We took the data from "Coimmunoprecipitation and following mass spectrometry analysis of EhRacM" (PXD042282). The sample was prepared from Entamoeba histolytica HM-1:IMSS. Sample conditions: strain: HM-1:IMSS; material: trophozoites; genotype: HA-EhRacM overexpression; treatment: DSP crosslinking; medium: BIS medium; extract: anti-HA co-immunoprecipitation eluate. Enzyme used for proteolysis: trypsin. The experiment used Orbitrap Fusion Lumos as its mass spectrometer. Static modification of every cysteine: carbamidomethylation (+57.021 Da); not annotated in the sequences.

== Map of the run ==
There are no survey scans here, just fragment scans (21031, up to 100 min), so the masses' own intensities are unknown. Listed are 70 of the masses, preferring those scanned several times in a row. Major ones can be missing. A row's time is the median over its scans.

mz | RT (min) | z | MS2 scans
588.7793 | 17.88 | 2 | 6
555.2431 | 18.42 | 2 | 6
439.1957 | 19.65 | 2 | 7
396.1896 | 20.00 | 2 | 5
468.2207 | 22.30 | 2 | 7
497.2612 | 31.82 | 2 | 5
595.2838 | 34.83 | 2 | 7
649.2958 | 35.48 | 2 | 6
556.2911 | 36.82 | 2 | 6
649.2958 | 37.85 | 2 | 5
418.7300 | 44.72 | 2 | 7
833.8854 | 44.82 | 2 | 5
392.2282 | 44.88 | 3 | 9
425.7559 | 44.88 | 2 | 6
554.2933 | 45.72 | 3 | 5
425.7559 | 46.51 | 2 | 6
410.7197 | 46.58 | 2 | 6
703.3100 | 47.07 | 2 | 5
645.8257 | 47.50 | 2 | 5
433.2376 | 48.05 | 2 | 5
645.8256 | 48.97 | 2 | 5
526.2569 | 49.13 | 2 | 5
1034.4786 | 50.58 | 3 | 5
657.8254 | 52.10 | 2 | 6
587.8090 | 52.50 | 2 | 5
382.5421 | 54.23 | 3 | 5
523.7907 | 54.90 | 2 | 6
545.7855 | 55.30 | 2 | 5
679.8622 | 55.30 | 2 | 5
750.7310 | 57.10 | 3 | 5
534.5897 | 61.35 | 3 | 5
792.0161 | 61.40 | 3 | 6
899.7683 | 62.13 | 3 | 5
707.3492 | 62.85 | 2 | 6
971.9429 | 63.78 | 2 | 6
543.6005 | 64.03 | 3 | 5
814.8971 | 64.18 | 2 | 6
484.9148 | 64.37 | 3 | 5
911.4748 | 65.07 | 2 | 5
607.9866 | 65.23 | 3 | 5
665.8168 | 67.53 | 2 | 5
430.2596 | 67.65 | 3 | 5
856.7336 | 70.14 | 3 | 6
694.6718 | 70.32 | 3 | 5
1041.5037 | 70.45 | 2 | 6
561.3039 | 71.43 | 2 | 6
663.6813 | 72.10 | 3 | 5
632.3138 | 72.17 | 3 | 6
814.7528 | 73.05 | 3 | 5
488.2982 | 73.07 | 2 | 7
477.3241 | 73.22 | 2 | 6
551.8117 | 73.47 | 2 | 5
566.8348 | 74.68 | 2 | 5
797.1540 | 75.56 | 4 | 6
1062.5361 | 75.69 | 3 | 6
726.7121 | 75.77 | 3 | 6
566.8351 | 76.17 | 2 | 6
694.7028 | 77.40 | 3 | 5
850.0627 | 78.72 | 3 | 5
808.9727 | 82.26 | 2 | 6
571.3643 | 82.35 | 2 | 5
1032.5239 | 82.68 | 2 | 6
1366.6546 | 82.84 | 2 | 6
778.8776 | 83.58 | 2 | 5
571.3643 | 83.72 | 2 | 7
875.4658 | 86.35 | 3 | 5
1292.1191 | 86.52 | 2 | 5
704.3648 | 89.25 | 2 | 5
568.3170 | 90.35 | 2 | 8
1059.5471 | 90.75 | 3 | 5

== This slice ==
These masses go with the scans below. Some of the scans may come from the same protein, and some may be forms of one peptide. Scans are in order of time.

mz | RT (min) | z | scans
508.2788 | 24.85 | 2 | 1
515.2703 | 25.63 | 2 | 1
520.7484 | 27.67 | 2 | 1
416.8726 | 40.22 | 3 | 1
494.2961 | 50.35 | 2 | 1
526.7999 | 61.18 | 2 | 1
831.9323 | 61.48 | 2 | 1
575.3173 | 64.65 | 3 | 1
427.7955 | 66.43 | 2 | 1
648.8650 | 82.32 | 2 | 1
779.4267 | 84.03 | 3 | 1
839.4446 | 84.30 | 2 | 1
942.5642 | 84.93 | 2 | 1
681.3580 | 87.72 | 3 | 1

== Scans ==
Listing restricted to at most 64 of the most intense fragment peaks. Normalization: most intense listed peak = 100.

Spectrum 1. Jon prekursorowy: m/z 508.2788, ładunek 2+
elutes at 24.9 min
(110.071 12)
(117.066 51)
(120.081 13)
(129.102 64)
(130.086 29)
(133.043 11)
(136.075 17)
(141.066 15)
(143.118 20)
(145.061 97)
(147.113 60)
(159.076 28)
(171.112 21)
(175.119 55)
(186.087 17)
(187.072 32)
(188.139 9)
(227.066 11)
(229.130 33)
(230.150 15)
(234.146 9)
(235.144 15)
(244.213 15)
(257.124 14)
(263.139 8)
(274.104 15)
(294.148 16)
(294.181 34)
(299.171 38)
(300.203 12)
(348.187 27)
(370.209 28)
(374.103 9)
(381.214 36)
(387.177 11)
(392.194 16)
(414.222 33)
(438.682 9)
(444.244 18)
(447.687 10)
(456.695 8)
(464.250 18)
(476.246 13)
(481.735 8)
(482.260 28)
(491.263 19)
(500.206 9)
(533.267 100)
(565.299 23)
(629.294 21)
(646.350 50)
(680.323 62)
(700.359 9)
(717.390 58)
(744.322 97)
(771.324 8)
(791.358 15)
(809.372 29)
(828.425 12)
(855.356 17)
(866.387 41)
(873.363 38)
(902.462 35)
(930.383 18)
Peak annotations:
147.113 → y1
234.146 → y2
348.187 → y3
476.246 → y4
533.267 → y5
646.350 → y6
717.390 → y7
902.462 → y9
171.112 → b2
299.171 → b3
370.209 → b4
129.102 → y1-H2O
130.086 → y1-NH3
700.359 → y7-NH3
828.425 → y8-NH3
414.222 → y8-H2O++
143.118 → a2
257.124 → int GQA
Best match: LGQAIGQNSK 99%
Source protein: AP-5 complex subunit zeta-1 C-terminal TPR domain-containing protein (EHI_178870, C4LUV1)
Further peaks fit a co-eluting peptide: SGEDM(ox)TSFK, charge 2, m/z 509.21; its peaks: b2 145.061, b3 274.104, y2 294.181, y3 381.214, y4 482.260, y5 629.294, y6 744.322, y7 873.363, y8 930.383

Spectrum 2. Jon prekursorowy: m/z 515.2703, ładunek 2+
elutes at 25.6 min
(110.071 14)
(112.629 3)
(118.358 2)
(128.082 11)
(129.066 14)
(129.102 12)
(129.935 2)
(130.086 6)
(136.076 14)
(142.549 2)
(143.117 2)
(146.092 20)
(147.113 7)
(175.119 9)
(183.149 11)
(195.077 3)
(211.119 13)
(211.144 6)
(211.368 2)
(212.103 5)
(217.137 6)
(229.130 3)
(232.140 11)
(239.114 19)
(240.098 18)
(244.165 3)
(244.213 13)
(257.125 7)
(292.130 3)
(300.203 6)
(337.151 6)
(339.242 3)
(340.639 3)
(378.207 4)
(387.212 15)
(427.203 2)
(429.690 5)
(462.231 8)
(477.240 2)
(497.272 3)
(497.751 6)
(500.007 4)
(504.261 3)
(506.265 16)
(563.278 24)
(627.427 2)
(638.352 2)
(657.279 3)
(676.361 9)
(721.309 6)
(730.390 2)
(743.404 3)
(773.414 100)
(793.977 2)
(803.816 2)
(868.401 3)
Peak annotations:
175.119 → y1
232.140 → y2
462.231 → y4
563.278 → y5
676.361 → y6
773.414 → y7
387.212 → y7++
257.125 → b2
378.207 → y7-H2O++
239.114 → b2-H2O
240.098 → b2-NH3
337.151 → b3-NH3
229.130 → a2
506.265 → p-H2O++
183.149 → int PL-CO
211.144 → int PL
Best match: QQPLTTEGR 99%
Source protein: AP-5 complex subunit zeta-1 C-terminal TPR domain-containing protein (EHI_178870, C4LUV1)

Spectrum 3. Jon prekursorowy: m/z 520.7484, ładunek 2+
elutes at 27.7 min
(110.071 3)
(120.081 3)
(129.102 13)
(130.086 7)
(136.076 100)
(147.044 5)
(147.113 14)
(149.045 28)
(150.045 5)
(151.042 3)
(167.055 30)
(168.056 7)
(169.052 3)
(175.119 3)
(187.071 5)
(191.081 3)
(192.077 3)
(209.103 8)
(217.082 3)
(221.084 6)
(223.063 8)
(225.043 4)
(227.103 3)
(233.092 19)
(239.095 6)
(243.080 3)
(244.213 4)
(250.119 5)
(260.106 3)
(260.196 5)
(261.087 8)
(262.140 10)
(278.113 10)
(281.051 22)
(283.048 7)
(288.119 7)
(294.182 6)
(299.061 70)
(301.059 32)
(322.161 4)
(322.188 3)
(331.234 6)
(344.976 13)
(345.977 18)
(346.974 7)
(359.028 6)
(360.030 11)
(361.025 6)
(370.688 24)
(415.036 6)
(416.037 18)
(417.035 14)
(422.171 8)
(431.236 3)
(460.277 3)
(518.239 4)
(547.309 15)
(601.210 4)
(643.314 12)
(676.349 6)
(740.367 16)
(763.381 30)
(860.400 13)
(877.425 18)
Peak annotations:
147.113 → y1
260.196 → y2
331.234 → y3
460.277 → y4
547.309 → y5
676.349 → y6
763.381 → y7
877.425 → y8
278.113 → b2
129.102 → y1-H2O
130.086 → y1-NH3
860.400 → y8-NH3
260.106 → b2-H2O
261.087 → b2-NH3
250.119 → a2
288.119 → int SEA
136.076 → immonium Y
Best match: YNSESEALK 99%
Source protein: AP-5 complex subunit zeta-1 C-terminal TPR domain-containing protein (EHI_178870, C4LUV1)

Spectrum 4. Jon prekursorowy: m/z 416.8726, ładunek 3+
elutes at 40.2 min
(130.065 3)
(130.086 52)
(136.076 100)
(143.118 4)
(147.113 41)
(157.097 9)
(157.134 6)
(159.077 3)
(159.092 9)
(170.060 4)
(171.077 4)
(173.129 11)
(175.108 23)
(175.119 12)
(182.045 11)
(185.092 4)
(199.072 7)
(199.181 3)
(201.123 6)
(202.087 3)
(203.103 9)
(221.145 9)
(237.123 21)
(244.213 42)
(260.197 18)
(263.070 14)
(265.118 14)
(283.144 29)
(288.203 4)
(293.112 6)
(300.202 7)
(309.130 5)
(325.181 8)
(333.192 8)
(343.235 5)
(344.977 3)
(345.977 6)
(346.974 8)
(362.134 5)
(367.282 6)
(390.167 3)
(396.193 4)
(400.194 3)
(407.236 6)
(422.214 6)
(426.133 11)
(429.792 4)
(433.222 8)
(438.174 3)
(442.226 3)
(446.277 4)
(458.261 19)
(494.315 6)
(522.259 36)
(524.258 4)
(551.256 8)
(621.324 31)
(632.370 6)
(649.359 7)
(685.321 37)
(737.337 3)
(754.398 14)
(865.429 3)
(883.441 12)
Peak annotations:
147.113 → y1
333.192 → y2
446.277 → y3
754.398 → y6
883.441 → y7
442.226 → y7++
203.103 → b2
130.086 → y1-NH3
865.429 → y7-H2O
433.222 → y7-H2O++
185.092 → b2-H2O
175.108 → a2
309.130 → int GNH
422.214 → int GNHL
438.174 → int EGNH
136.076 → immonium Y
159.092 → immonium W
Best match: TTYEGNHLWK 99%
Source protein: AP-5 complex subunit zeta-1 C-terminal TPR domain-containing protein (EHI_178870, C4LUV1)

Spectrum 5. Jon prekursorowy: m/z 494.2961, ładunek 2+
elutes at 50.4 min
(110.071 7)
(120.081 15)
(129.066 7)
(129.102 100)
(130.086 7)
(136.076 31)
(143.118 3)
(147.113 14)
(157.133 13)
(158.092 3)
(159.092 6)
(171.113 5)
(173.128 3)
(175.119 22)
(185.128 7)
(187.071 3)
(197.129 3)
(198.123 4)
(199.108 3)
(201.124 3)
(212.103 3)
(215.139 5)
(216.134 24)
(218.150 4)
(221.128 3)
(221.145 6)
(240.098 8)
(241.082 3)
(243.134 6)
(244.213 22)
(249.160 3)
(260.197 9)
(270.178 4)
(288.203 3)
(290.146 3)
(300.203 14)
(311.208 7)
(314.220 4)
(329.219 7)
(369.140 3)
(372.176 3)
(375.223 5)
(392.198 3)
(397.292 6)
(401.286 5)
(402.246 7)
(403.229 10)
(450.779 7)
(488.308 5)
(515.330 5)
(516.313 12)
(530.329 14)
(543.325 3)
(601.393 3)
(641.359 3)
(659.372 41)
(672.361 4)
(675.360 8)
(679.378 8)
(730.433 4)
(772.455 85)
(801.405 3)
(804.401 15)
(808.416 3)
Peak annotations:
175.119 → y1
288.203 → y2
401.286 → y3
530.329 → y4
659.372 → y5
772.455 → y6
450.779 → y7++
216.134 → b2
329.219 → b3
158.092 → y1-NH3
641.359 → y5-H2O
198.123 → b2-H2O
199.108 → b2-NH3
311.208 → b3-H2O
372.176 → int LEE
Best match: SKLEELLR 98%
Source protein: AP-5 complex subunit zeta-1 C-terminal TPR domain-containing protein (EHI_178870, C4LUV1)

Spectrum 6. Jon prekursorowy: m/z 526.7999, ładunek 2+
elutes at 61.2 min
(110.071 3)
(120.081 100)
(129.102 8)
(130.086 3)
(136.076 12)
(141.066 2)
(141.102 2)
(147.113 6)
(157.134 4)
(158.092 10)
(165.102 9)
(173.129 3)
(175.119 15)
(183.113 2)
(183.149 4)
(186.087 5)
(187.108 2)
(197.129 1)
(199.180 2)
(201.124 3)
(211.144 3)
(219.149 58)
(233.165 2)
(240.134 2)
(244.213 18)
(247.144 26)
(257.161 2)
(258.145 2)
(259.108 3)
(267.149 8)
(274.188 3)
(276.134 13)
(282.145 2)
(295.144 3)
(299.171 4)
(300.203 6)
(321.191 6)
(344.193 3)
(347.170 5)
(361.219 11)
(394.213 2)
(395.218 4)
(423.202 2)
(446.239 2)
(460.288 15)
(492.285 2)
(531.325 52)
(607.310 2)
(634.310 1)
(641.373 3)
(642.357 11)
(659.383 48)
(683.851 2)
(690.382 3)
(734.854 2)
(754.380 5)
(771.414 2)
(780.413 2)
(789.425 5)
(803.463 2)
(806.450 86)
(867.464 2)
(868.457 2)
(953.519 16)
Peak annotations:
175.119 → y1
274.188 → y2
361.219 → y3
460.288 → y4
531.325 → y5
659.383 → y6
806.450 → y7
953.519 → y8
247.144 → b2
394.213 → b3
158.092 → y1-NH3
257.161 → y2-NH3
344.193 → y3-NH3
641.373 → y6-H2O
642.357 → y6-NH3
321.191 → y6-H2O++
789.425 → y7-NH3
395.218 → y7-NH3++
219.149 → a2
187.108 → int VS
240.134 → int AVS-H2O
258.145 → int AVS
267.149 → int FF-CO
276.134 → int FQ
295.144 → int FF
347.170 → int FQA
423.202 → int FFQ
120.081 → immonium F
Best match: VFFQAVSVR 99%
Source protein: AP-5 complex subunit zeta-1 C-terminal TPR domain-containing protein (EHI_178870, C4LUV1)
Further peaks fit a co-eluting peptide: NALFDVM(ox)VK, charge 2, m/z 526.78; its peaks: y1 147.113, b2 186.087, b3 299.171, b4 446.239, y4 492.285, y5 607.310, y6 754.380, y7 867.464

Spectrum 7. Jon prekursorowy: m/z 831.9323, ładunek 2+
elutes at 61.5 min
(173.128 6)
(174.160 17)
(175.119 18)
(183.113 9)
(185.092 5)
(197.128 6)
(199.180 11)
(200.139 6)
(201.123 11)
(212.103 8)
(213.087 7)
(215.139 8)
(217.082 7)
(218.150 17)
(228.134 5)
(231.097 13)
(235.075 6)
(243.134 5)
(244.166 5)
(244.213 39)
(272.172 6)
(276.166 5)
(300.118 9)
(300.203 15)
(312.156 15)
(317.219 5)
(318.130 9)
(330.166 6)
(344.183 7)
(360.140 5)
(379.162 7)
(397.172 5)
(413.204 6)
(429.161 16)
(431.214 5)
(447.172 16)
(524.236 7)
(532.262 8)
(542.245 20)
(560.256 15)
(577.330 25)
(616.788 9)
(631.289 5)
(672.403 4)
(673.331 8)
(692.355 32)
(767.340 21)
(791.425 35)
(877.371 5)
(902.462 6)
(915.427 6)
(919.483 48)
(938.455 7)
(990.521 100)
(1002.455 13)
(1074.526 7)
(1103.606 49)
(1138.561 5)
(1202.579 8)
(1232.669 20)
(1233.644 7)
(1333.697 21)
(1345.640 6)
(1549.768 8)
Peak annotations:
175.119 → y1
276.166 → y2
577.330 → y5
692.355 → y6
791.425 → y7
919.483 → y8
990.521 → y9
1103.606 → y10
1333.697 → y12
1549.768 → y14
201.123 → b2
330.166 → b3
431.214 → b4
560.256 → b5
902.462 → y8-NH3
183.113 → b2-H2O
312.156 → b3-H2O
413.204 → b4-H2O
542.245 → b5-H2O
173.128 → a2
532.262 → a5
197.128 → int TI-H2O
200.139 → int QV-CO
213.087 → int ET-H2O
215.139 → int TI
217.082 → int SE
228.134 → int QV
231.097 → int ET
243.134 → int EI
300.118 → int SET-H2O
318.130 → int SET
344.183 → int TEI
360.140 → int ETE
447.172 → int SETE
Best match: ISETEIAQVDSTITR 99%
Source protein: AP-5 complex subunit zeta-1 C-terminal TPR domain-containing protein (EHI_178870, C4LUV1)

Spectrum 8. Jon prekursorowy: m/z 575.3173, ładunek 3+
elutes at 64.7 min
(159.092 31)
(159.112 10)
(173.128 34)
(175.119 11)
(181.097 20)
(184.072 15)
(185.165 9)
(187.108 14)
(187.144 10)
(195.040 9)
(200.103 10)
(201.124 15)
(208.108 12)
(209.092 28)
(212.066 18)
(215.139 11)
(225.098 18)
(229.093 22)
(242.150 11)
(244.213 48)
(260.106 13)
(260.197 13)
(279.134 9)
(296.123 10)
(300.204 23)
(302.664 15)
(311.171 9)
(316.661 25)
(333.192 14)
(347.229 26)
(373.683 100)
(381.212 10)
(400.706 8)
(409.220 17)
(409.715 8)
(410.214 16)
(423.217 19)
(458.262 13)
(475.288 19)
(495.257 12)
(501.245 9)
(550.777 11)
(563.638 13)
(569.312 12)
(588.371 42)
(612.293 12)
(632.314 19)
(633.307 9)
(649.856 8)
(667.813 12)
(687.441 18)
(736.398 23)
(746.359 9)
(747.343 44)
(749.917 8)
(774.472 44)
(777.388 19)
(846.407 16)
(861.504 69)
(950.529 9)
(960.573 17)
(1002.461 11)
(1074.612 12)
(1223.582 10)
Peak annotations:
260.197 → y2
347.229 → y3
475.288 → y4
588.371 → y5
687.441 → y6
774.472 → y7
861.504 → y8
960.573 → y9
1074.612 → y10
649.856 → y12++
749.917 → y14++
458.262 → y4-NH3
208.108 → b2-H2O
209.092 → b2-NH3
296.123 → b3-NH3
495.257 → b5-H2O
632.314 → b6-H2O
316.661 → b6-H2O++
746.359 → b7-H2O
747.343 → b7-NH3
373.683 → b7-H2O++
846.407 → b8-NH3
423.217 → b8-H2O++
569.312 → p-H2O+++
159.112 → int VS-CO
173.128 → int SL-CO
187.108 → int VS
201.124 → int SL
225.098 → int SH
242.150 → int LQ
Best match: QPSLSHNVSSVLQSIK 99%
Source protein: AP-5 complex subunit zeta-1 C-terminal TPR domain-containing protein (EHI_178870, C4LUV1)

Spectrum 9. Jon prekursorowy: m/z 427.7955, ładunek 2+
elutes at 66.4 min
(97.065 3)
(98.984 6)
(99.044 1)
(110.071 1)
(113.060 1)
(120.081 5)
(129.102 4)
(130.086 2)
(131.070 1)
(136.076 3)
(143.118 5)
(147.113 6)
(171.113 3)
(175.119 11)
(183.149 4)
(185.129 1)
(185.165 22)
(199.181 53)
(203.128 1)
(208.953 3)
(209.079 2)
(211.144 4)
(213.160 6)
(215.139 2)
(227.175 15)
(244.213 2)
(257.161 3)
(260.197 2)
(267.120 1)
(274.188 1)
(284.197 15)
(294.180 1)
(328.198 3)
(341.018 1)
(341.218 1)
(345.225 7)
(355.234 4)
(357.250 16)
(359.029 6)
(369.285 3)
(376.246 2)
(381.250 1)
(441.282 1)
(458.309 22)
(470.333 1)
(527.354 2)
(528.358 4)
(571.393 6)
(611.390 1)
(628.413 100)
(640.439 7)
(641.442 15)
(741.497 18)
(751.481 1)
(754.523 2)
Peak annotations:
175.119 → y1
274.188 → y2
345.225 → y3
458.309 → y4
571.393 → y5
628.413 → y6
741.497 → y7
227.175 → b2
284.197 → b3
257.161 → y2-NH3
328.198 → y3-NH3
441.282 → y4-NH3
611.390 → y6-NH3
199.181 → a2
143.118 → int LG-CO
171.113 → int LG
185.129 → int IA
355.234 → int GIIA
Best match: LLGIIAVR 99%
Source protein: AP-5 complex subunit zeta-1 C-terminal TPR domain-containing protein (EHI_178870, C4LUV1)

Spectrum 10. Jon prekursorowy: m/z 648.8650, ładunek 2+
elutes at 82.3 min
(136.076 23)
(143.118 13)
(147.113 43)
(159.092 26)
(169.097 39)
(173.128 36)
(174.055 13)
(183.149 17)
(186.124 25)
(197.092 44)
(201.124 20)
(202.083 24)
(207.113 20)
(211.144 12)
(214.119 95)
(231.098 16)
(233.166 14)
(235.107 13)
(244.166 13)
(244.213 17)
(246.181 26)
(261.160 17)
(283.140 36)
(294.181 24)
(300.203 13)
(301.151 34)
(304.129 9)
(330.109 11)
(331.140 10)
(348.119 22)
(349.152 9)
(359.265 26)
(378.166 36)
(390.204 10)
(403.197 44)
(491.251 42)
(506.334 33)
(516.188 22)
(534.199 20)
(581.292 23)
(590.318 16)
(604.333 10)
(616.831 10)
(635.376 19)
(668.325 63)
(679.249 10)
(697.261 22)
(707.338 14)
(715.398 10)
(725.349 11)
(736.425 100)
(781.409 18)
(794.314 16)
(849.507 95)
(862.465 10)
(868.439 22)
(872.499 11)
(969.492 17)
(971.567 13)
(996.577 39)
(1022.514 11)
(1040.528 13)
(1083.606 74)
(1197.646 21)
Peak annotations:
147.113 → y1
246.181 → y2
359.265 → y3
506.334 → y4
635.376 → y5
736.425 → y6
849.507 → y7
996.577 → y8
1083.606 → y9
1197.646 → y10
214.119 → b2
301.151 → b3
197.092 → b2-NH3
283.140 → b3-H2O
186.124 → a2
202.083 → int NS
207.113 → int SF-CO
231.098 → int TE
233.166 → int FI-CO
235.107 → int SF
261.160 → int FI
331.140 → int NSF-H2O
349.152 → int NSF
378.166 → int TEF
390.204 → int EFL
491.251 → int FITE
Best match: VNSFITEFLVK 99%
Source protein: AP-5 complex subunit zeta-1 C-terminal TPR domain-containing protein (EHI_178870, C4LUV1)
Further peaks fit a co-eluting peptide: NIIHPSPLVIFLEQTPK, charge 3, m/z 649.38; its peaks: y2 244.166, y6 715.398, y7 862.465, b8 872.499, b9 971.567

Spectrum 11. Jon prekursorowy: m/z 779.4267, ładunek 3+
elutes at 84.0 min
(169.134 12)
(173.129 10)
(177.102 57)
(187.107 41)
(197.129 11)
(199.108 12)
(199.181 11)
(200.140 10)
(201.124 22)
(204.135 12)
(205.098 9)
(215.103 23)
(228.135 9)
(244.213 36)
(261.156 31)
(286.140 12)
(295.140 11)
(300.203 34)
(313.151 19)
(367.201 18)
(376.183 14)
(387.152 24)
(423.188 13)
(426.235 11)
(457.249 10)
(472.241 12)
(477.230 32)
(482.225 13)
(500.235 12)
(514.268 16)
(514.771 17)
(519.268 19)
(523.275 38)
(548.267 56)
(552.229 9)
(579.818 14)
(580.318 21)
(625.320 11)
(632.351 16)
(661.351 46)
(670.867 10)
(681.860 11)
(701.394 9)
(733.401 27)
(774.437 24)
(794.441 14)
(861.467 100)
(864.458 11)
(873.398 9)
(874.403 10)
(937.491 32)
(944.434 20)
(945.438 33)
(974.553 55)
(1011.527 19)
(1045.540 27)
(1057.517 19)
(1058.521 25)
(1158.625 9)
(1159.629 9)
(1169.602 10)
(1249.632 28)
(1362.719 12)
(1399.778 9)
Peak annotations:
261.156 → y2
376.183 → y3
477.230 → y4
548.267 → y5
661.351 → y6
774.437 → y7
861.467 → y8
974.553 → y9
1399.778 → y13
205.098 → b2
937.491 → b9
1249.632 → b12
625.320 → b12++
1362.719 → b13
681.860 → b13++
177.102 → a2
295.140 → int PTN-H2O
313.151 → int PTN
426.235 → int PTNI
519.268 → int PVANH
632.351 → int PVANHI
Best match: GFPVANHITPTNIISLLATDNK 99%
Source protein: AP-5 complex subunit zeta-1 C-terminal TPR domain-containing protein (EHI_178870, C4LUV1)
Further peaks fit a co-eluting peptide: DVDGLIAEYVDYGK, charge 2, m/z 778.88; its peaks: y2 204.135, b2 215.103, y3 367.201, b4 387.152, y4 482.225, b5 500.235, y7 873.398, y8 944.434, y9 1057.517

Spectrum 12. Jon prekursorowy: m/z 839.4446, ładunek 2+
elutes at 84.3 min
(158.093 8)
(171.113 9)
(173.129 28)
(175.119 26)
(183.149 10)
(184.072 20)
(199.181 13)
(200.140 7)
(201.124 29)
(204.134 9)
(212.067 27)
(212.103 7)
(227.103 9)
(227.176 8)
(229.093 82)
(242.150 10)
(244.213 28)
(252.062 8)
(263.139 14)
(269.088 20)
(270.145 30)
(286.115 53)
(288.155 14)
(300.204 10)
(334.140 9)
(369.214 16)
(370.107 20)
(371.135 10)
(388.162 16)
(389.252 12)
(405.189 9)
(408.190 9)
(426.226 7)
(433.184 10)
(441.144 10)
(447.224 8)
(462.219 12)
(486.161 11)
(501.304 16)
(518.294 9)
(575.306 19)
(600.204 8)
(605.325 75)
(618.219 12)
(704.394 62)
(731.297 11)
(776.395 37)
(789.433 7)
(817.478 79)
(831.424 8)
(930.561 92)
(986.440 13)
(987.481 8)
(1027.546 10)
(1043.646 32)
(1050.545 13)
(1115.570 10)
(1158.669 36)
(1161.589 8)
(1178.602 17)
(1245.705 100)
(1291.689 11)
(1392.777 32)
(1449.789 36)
Peak annotations:
175.119 → y1
389.252 → y3
518.294 → y4
605.325 → y5
704.394 → y6
817.478 → y7
930.561 → y8
1043.646 → y9
1158.669 → y10
1245.705 → y11
1392.777 → y12
1449.789 → y13
229.093 → b2
286.115 → b3
433.184 → b4
158.093 → y1-NH3
212.067 → b2-NH3
269.088 → b3-NH3
618.219 → b6-NH3
731.297 → b7-NH3
405.189 → a4
199.181 → int IL-CO
227.176 → int IL
Best match: NNGFSDILLVSETLR 99%
Source protein: AP-5 complex subunit zeta-1 C-terminal TPR domain-containing protein (EHI_178870, C4LUV1)

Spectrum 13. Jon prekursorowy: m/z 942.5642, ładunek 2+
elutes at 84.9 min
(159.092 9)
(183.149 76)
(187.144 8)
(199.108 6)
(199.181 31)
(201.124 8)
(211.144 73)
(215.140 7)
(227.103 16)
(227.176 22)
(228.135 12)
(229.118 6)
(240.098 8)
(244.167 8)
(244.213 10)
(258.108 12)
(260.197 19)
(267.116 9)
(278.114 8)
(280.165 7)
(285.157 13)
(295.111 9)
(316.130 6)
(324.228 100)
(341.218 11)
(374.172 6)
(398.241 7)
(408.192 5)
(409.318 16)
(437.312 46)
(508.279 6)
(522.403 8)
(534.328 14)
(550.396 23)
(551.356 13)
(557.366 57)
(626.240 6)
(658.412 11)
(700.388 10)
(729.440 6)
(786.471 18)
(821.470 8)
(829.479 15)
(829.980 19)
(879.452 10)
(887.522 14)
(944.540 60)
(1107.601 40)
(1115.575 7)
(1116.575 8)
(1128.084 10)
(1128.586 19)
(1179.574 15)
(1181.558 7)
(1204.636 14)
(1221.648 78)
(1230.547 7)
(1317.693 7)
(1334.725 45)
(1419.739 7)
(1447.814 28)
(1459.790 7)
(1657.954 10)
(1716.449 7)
Peak annotations:
260.197 → y2
557.366 → y5
658.412 → y6
786.471 → y8
887.522 → y9
944.540 → y10
1107.601 → y11
1221.648 → y12
1334.725 → y13
1447.814 → y14
1657.954 → y16
829.479 → y16++
227.176 → b2
324.228 → b3
437.312 → b4
550.396 → b5
1317.693 → y13-NH3
199.181 → a2
409.318 → a4
522.403 → a5
183.149 → int LP-CO
199.108 → int TP
201.124 → int SI
211.144 → int LP
228.135 → int LN
278.114 → int NY
341.218 → int LLN
551.356 → int PILLN
829.980 → y16++ 13C
Best match: LLPILLNYGTGATPSIIK 99%
Source protein: AP-5 complex subunit zeta-1 C-terminal TPR domain-containing protein (EHI_178870, C4LUV1)

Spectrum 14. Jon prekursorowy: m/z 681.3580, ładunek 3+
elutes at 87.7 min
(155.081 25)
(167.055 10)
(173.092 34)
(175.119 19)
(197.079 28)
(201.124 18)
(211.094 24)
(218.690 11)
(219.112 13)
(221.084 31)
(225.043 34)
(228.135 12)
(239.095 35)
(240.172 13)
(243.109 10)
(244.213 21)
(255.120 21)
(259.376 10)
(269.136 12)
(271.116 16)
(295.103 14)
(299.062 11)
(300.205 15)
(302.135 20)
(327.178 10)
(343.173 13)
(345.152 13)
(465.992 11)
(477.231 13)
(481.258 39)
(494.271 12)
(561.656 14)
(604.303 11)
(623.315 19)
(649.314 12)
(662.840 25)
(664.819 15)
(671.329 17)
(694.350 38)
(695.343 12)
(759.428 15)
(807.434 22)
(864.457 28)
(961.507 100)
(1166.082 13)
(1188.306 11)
Peak annotations:
175.119 → y1
494.271 → y4
623.315 → y5
694.350 → y6
807.434 → y7
864.457 → y8
961.507 → y9
481.258 → y9++
173.092 → b2
302.135 → b3
649.314 → b6
155.081 → b2-H2O
477.231 → int AELY
Best match: TAELYALFATPGLAEATFR 99%
Source protein: AP-5 complex subunit zeta-1 C-terminal TPR domain-containing protein (EHI_178870, C4LUV1)

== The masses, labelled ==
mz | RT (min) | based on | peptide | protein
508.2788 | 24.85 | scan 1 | LGQAIGQNSK | AP-5 complex subunit zeta-1 C-terminal TPR domain-containing protein (C4LUV1)
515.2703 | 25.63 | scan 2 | QQPLTTEGR | AP-5 complex subunit zeta-1 C-terminal TPR domain-containing protein (C4LUV1)
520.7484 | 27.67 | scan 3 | YNSESEALK | AP-5 complex subunit zeta-1 C-terminal TPR domain-containing protein (C4LUV1)
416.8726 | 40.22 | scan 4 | TTYEGNHLWK | AP-5 complex subunit zeta-1 C-terminal TPR domain-containing protein (C4LUV1)
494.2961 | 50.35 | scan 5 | SKLEELLR | AP-5 complex subunit zeta-1 C-terminal TPR domain-containing protein (C4LUV1)
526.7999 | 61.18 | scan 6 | VFFQAVSVR | AP-5 complex subunit zeta-1 C-terminal TPR domain-containing protein (C4LUV1)
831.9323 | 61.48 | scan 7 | ISETEIAQVDSTITR | AP-5 complex subunit zeta-1 C-terminal TPR domain-containing protein (C4LUV1)
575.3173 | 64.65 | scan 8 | QPSLSHNVSSVLQSIK | AP-5 complex subunit zeta-1 C-terminal TPR domain-containing protein (C4LUV1)
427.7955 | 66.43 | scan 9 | LLGIIAVR | AP-5 complex subunit zeta-1 C-terminal TPR domain-containing protein (C4LUV1)
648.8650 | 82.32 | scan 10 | VNSFITEFLVK | AP-5 complex subunit zeta-1 C-terminal TPR domain-containing protein (C4LUV1)
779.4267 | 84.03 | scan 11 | GFPVANHITPTNIISLLATDNK | AP-5 complex subunit zeta-1 C-terminal TPR domain-containing protein (C4LUV1)
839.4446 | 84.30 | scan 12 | NNGFSDILLVSETLR | AP-5 complex subunit zeta-1 C-terminal TPR domain-containing protein (C4LUV1)
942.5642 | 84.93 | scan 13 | LLPILLNYGTGATPSIIK | AP-5 complex subunit zeta-1 C-terminal TPR domain-containing protein (C4LUV1)
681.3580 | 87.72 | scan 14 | TAELYALFATPGLAEATFR | AP-5 complex subunit zeta-1 C-terminal TPR domain-containing protein (C4LUV1)

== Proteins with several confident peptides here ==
- Scans 1, 2, 3, 4, 5, 6, 7, 8, 9, 10, 11, 12, 13 and 14: 14 peptides of AP-5 complex subunit zeta-1 C-terminal TPR domain-containing protein (EHI_178870, C4LUV1). These scans cover residues 4-12, 32-49, 99-120, 139-153, 261-284, 317-342, 431-440, 445-452, 474-491, 609-618 and 640-658 of its 699 residues.